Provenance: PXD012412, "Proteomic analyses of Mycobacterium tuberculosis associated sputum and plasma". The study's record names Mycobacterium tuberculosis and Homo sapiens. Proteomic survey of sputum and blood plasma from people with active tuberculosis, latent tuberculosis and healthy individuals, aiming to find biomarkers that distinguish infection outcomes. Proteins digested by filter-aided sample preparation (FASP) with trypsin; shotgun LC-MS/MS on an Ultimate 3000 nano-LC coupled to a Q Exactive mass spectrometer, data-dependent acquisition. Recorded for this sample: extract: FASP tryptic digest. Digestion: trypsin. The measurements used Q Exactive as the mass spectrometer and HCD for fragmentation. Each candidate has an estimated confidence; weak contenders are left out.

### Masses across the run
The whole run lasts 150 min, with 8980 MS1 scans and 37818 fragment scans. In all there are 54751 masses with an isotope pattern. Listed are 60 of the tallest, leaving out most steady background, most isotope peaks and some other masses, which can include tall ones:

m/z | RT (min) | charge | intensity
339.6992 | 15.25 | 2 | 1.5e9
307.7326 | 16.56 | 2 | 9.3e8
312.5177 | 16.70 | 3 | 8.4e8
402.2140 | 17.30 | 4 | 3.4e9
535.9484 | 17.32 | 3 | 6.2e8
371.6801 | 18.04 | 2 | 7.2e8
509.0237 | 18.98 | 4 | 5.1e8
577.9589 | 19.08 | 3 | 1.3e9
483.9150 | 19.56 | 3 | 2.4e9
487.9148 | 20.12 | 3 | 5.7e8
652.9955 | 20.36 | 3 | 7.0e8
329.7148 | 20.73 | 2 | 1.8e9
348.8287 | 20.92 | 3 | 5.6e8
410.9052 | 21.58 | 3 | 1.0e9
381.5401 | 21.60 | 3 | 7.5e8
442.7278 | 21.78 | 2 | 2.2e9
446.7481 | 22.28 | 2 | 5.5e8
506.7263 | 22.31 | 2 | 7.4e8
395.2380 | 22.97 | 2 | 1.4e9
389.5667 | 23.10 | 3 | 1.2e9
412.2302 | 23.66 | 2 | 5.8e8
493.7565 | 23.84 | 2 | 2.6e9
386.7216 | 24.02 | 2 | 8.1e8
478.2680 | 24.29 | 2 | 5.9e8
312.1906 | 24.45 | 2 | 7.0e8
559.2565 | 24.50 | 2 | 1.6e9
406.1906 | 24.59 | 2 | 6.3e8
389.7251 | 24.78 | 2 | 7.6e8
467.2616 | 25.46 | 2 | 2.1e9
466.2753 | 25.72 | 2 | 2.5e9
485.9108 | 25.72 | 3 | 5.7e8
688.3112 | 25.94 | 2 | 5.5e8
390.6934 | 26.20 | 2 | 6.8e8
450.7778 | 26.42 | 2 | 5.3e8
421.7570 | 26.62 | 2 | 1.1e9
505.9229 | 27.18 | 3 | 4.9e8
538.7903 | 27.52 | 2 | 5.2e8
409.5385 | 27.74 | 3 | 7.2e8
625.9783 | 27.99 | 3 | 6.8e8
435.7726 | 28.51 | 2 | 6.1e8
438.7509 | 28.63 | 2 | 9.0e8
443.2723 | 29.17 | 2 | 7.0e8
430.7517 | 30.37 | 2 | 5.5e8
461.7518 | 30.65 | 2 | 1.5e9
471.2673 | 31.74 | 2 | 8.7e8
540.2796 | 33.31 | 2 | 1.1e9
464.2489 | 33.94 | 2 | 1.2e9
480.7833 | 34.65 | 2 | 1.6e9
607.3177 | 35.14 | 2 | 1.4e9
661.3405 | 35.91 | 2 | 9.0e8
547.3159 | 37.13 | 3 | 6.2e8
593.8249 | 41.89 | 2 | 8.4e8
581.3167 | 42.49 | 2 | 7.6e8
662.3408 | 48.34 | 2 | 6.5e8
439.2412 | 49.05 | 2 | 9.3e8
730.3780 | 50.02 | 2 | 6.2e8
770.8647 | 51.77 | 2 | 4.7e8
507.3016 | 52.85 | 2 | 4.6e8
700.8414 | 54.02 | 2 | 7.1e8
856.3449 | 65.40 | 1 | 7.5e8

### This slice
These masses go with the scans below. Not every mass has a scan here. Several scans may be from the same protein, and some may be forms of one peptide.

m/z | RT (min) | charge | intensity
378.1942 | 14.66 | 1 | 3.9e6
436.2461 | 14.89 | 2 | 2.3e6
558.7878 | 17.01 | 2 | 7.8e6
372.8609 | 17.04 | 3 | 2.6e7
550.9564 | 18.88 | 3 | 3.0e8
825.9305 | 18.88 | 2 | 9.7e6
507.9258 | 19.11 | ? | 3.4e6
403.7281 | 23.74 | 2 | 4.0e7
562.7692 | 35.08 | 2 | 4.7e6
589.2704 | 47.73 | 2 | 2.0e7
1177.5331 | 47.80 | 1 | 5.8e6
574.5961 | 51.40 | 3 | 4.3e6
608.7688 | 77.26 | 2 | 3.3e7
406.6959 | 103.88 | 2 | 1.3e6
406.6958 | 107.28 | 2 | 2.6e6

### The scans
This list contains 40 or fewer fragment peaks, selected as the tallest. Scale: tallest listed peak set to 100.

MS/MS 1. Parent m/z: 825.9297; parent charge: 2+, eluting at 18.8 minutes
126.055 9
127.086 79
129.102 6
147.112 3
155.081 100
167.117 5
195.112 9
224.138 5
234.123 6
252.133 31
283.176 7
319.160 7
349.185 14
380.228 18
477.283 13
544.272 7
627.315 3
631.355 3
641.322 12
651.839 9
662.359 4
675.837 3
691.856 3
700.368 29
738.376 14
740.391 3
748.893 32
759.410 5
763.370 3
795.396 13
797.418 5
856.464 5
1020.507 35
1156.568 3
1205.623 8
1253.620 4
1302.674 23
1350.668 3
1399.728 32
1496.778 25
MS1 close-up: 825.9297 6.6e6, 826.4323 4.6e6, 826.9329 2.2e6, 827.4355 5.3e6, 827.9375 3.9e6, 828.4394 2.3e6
Fragment assignments:
mz,ion
147.11,y1
1205.62,y10
1302.67,y11
651.84,y11^2
1399.73,y12
700.37,y12^2
195.11,b2
252.13,b3
349.19,b4
129.10,y1-H2O
691.86,y12-NH3^2
234.12,b3-H2O
167.12,a2
224.14,a3
380.23,int. GPPK
477.28,int. PGPPK
Peptide call: PPGPPKDLHHVDVDK
Match confidence: leaning, 80%
Source protein: Titin (TTN, Q8WZ42), if the peptide is right

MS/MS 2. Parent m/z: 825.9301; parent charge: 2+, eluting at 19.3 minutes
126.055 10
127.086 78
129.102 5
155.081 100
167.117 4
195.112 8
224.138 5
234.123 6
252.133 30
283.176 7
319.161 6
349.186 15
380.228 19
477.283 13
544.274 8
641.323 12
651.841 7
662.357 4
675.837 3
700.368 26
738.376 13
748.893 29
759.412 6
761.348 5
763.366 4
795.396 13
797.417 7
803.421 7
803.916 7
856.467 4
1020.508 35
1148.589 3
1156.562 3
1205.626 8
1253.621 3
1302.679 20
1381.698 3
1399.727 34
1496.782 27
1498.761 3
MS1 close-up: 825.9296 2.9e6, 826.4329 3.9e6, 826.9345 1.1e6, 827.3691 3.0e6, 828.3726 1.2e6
Fragment assignments:
mz,ion
1205.63,y10
1302.68,y11
651.84,y11^2
1399.73,y12
700.37,y12^2
195.11,b2
252.13,b3
349.19,b4
129.10,y1-H2O
234.12,b3-H2O
167.12,a2
224.14,a3
380.23,int. GPPK
477.28,int. PGPPK
Peptide call: PPGPPKDLHHVDVDK
Match confidence: leaning, 75%
Source protein: Titin (TTN, Q8WZ42), if the peptide is right

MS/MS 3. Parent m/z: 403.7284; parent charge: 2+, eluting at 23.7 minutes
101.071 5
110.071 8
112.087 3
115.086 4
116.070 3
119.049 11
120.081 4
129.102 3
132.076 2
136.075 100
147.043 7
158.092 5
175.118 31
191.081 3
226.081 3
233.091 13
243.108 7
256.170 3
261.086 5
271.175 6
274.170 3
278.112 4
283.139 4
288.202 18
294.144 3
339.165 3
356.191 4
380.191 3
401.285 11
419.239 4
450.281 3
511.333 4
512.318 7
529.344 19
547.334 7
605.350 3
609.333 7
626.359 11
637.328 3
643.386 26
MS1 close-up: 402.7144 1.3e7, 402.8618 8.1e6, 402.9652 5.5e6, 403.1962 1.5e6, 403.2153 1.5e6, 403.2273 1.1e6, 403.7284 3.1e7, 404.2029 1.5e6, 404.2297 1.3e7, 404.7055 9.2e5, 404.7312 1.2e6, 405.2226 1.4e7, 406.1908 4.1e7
Fragment assignments:
mz,ion
175.12,y1
288.20,y2
401.29,y3
243.11,b3
158.09,y1-NH3
271.18,y2-NH3
547.33,y4-NH3
274.17,y4-NH3^2
226.08,b3-NH3
101.07,imm(Q)
112.09,imm(R-NH3)
136.08,imm(Y)
Peptide call: GGQYILR
Match confidence: fairly confident, 90%
Source protein: Titin (TTN, Q8WZ42)

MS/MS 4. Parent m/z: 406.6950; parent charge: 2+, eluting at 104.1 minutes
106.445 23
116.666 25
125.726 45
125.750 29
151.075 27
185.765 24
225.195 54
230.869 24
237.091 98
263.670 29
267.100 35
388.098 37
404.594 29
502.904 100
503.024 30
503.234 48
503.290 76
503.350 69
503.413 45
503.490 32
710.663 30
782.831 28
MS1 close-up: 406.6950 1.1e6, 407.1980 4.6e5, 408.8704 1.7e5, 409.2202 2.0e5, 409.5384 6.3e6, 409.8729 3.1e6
Fragment assignments:
mz,ion
237.09,y2
Peptide call: LGIYEAM(+15.99)
Match confidence: doubtful, 35%
Source protein: Desmoplakin (DSP, P15924), if the peptide is right

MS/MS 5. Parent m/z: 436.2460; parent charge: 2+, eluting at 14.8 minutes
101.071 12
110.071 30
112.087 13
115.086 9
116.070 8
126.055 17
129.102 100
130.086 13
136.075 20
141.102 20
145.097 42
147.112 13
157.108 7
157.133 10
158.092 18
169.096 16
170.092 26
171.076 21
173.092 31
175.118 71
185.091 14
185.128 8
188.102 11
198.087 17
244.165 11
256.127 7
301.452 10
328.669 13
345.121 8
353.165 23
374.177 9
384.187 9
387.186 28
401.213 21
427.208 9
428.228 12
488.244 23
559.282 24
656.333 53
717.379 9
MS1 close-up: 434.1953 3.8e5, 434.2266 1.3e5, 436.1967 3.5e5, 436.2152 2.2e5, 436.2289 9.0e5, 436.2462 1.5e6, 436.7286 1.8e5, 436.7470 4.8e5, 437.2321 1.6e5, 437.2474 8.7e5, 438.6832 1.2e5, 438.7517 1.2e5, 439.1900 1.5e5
Fragment assignments:
mz,ion
175.12,y1
401.21,y3
488.24,y4
157.11,y1-H2O
158.09,y1-NH3
384.19,y3-NH3
112.09,imm(R-NH3)
Peptide call: RARSPER
Match confidence: tentative, 45%
Not ruled out: KEEAPPAK isolated at M+2 [doubtful, 10%]
Different peptides fit this precursor.

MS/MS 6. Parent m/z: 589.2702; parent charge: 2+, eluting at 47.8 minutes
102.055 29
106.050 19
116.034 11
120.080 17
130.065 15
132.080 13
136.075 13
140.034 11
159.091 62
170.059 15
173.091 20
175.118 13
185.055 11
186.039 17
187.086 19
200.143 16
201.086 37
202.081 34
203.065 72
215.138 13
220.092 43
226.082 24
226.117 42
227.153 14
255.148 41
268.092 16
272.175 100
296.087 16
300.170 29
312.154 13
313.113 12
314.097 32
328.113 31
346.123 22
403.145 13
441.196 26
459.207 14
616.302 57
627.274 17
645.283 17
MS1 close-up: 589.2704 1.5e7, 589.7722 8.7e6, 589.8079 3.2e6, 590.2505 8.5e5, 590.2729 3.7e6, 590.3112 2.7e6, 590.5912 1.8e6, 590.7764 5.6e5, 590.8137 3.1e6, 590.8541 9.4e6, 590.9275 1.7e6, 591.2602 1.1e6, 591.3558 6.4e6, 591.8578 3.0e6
Fragment assignments:
mz,ion
106.05,y1
220.09,y2
300.17,b2
645.28,b5
202.08,y2-H2O
203.07,y2-NH3
403.15,y4-NH3
616.30,y6-H2O
627.27,b5-H2O
272.18,a2
173.09,int. AE-CO
201.09,int. AE
215.14,int. TI
328.11,int. EDT-H2O
346.12,int. EDT
459.21,int. IEDT
102.06,imm(E)
159.09,imm(W)
Peptide call: WIEDTIAENS
Match confidence: fairly confident, 90%
Source protein: Kallikrein-1 (KLK1, P06870)

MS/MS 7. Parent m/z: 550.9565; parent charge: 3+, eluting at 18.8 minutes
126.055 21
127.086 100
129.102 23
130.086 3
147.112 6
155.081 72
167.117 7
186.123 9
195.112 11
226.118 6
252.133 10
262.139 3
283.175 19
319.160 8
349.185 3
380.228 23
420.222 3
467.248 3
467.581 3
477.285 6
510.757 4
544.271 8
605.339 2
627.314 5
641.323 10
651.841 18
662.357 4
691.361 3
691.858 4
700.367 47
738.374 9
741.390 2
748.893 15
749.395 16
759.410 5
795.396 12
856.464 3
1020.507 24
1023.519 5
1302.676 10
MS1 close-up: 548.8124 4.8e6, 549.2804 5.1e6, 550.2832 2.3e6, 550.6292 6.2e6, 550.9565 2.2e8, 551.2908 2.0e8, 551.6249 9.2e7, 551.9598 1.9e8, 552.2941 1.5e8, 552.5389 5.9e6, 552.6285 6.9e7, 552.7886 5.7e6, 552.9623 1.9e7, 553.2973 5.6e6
Fragment assignments:
mz,ion
147.11,y1
262.14,y2
1302.68,y11
651.84,y11^2
700.37,y12^2
467.25,y12^3
195.11,b2
252.13,b3
349.19,b4
129.10,y1-H2O
130.09,y1-NH3
691.36,y12-H2O^2
691.86,y12-NH3^2
167.12,a2
380.23,int. GPPK
467.58,y12^3 isotope
Peptide call: PPGPPKDLHHVDVDK
Match confidence: fairly confident, 90%
Source protein: Titin (TTN, Q8WZ42)

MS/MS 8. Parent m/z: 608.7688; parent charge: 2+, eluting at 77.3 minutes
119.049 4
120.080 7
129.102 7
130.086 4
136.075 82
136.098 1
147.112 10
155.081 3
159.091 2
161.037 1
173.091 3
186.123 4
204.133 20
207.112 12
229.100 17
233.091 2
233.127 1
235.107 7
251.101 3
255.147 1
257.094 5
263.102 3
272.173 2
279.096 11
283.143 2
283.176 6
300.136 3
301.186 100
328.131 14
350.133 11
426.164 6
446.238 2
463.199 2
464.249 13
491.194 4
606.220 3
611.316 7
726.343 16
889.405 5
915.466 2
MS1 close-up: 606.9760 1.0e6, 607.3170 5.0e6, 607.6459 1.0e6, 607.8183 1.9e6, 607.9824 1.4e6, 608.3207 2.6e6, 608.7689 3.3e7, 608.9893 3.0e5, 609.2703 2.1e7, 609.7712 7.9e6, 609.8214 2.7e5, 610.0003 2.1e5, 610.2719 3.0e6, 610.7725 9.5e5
Fragment assignments: no ion series assigned
Peptide call: unassigned

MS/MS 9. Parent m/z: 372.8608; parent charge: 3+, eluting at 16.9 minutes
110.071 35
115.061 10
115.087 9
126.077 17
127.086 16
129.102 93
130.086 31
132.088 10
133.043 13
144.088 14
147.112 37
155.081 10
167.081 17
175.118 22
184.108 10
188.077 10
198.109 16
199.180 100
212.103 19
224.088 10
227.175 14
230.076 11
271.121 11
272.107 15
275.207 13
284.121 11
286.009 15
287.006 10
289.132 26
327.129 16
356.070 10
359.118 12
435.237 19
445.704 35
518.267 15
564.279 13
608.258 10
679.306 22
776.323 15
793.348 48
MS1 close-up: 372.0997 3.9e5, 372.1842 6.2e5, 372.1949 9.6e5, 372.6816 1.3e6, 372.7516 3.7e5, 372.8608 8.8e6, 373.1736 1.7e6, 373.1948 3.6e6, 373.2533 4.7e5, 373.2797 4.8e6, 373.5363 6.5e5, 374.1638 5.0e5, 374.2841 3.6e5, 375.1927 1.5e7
Fragment assignments:
mz,ion
147.11,y1
275.21,y2
435.24,y3
564.28,y4
679.31,y5
793.35,y6
445.70,y7^2
227.18,b2
129.10,y1-H2O
130.09,y1-NH3
776.32,y6-NH3
199.18,a2
184.11,int. PN-CO
212.10,int. PN
230.08,int. ND
289.13,int. C(+57.02)K
327.13,int. PND
359.12,int. NDE
133.04,imm(C(cam))
Peptide call: ILPNDEC(+57.02)KK
Match confidence: confident, 99%
Source protein: Kallikrein-1 (KLK1, P06870)

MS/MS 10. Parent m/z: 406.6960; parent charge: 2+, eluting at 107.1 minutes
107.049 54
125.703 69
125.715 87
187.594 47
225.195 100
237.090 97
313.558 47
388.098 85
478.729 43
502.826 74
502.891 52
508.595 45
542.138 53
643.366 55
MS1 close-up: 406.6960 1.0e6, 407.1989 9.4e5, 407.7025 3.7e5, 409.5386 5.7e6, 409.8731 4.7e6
Fragment assignments:
mz,ion
237.09,y2
Peptide call: LGIYEAM(+15.99)
Match confidence: tentative, 40%
Source protein: Desmoplakin (DSP, P15924), if the peptide is right

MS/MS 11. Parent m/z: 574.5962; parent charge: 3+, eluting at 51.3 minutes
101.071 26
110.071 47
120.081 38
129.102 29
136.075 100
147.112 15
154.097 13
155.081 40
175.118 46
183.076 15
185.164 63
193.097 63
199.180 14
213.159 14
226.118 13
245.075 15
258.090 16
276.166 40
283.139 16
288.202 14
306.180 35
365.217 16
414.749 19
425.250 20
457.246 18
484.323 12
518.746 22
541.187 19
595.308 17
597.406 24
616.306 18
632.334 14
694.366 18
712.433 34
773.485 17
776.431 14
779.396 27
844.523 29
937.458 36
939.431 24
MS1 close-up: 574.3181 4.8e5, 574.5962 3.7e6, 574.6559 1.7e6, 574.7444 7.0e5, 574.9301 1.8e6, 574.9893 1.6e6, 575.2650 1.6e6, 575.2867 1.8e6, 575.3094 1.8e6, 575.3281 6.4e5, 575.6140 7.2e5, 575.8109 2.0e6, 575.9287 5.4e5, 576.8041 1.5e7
Fragment assignments:
mz,ion
175.12,y1
288.20,y2
776.43,y6
457.25,y7^2
484.32,y4-CH4SO
597.41,y5-CH4SO
712.43,y6-CH4SO
425.25,y7-CH4SO^2
183.08,b2-NH3
541.19,b5-H2O
101.07,a1
110.07,imm(H)
136.08,imm(Y)
Peptide call: QADEDYSHDLM(+15.99)LLR
Match confidence: fairly confident, 90%
Source protein: Kallikrein-1 (KLK1, P06870)

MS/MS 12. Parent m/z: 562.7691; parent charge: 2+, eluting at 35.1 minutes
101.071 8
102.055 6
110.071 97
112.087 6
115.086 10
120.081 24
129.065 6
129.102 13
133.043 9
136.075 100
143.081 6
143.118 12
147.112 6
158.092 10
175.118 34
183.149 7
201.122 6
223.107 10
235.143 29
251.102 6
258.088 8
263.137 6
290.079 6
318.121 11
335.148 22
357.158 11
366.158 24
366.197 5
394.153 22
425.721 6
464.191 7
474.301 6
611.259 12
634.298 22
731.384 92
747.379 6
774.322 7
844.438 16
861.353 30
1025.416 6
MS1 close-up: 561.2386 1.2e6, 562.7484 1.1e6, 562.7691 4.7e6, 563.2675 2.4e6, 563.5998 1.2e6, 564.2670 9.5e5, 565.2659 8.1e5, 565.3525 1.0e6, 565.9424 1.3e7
Fragment assignments:
mz,ion
175.12,y1
474.30,y4
731.38,y6
366.20,y6^2
394.15,b3
158.09,y1-NH3
425.72,y7-H2O^2
366.16,a3
201.12,int. IS
258.09,int. PC(+57.02)
357.16,int. PC(+57.02)V
110.07,imm(H)
112.09,imm(R-NH3)
133.04,imm(C(cam))
Peptide call: C(+39.99)LHPC(+57.02)VISR
Match confidence: doubtful, 30%
Source protein: Complement factor H (CFH, P08603) (or a close relative), if the peptide is right

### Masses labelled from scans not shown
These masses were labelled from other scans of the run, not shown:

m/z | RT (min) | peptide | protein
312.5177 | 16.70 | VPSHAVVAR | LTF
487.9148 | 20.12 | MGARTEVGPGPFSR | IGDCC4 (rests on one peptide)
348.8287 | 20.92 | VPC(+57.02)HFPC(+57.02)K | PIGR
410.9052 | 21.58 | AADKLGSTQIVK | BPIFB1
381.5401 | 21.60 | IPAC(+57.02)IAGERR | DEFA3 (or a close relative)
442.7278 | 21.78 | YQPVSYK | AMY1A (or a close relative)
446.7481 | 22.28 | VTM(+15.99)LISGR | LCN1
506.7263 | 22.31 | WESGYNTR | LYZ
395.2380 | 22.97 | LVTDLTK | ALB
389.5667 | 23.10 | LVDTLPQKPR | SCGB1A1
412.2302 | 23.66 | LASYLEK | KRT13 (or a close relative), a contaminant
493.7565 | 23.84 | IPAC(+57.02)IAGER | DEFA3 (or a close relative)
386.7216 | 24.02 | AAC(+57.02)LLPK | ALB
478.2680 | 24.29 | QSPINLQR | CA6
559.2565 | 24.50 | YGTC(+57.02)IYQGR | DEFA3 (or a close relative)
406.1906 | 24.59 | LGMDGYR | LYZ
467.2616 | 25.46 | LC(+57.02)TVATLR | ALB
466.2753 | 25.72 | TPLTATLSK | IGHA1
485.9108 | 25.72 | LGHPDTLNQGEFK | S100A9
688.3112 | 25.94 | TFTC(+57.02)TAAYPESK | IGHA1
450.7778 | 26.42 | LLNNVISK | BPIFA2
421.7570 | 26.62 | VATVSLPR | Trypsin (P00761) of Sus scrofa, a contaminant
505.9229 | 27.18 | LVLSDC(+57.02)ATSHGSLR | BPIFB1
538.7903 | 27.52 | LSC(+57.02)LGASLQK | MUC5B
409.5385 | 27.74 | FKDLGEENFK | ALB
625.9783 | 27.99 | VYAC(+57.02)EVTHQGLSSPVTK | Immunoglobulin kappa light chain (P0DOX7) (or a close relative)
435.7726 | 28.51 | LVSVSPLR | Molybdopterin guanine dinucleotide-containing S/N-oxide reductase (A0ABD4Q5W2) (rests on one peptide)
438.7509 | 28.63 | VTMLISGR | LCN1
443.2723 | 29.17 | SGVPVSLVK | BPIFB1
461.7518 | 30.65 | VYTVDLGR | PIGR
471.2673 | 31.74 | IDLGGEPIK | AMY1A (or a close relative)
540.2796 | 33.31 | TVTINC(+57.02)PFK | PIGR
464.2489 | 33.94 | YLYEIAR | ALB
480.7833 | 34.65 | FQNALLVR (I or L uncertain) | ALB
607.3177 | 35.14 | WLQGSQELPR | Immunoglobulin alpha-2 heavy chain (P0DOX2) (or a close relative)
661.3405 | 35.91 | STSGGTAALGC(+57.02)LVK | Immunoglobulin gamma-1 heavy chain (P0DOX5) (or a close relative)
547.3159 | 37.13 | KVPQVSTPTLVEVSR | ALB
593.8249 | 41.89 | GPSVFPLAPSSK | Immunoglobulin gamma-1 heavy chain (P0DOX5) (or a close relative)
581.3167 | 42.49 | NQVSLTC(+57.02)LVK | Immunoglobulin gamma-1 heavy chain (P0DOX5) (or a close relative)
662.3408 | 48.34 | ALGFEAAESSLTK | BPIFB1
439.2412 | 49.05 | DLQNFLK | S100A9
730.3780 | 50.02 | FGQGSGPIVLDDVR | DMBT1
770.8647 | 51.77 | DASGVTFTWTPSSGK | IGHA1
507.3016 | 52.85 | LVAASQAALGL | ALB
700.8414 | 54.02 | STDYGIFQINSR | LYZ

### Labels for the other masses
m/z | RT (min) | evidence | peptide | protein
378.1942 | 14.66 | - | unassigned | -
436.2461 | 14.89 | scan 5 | RARSPER (only a guess) | -
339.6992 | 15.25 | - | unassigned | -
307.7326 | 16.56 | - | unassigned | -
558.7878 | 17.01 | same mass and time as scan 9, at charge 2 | ILPNDEC(+57.02)KK | KLK1
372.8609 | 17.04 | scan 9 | ILPNDEC(+57.02)KK | KLK1
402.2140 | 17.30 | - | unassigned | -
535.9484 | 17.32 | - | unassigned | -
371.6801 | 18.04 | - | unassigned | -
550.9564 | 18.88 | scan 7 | PPGPPKDLHHVDVDK | TTN
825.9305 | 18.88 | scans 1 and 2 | PPGPPKDLHHVDVDK (uncertain) | TTN, if the peptide is right
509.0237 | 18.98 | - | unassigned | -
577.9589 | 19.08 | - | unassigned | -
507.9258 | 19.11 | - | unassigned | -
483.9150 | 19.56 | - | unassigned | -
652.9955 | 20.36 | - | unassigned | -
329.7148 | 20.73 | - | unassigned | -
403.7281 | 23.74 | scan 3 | GGQYILR | TTN
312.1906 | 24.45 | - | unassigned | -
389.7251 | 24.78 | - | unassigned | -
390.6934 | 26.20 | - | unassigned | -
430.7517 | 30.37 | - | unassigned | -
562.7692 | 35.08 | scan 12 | C(+39.99)LHPC(+57.02)VISR (only a guess) | CFH (or a close relative), if the peptide is right
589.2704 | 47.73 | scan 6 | WIEDTIAENS | KLK1
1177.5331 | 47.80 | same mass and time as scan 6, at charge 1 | WIEDTIAENS | KLK1
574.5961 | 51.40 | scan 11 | QADEDYSHDLM(+15.99)LLR | KLK1
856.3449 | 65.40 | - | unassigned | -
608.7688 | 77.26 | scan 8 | unassigned | -
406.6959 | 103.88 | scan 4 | LGIYEAM(+15.99) (only a guess) | DSP, if the peptide is right
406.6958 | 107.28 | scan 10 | LGIYEAM(+15.99) (only a guess) | DSP, if the peptide is right

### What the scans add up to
- Scans 3 and 7: 2 peptides of Titin (TTN, Q8WZ42). These scans cover residues 18336-18350 and 24620-24626 of its 34350 residues. Scans 1 and 2 may belong here too.
- Scans 6, 9 and 11: 3 peptides of Kallikrein-1 (KLK1, P06870). These scans cover residues 112-125, 179-187 and 253-262 of its 262 residues.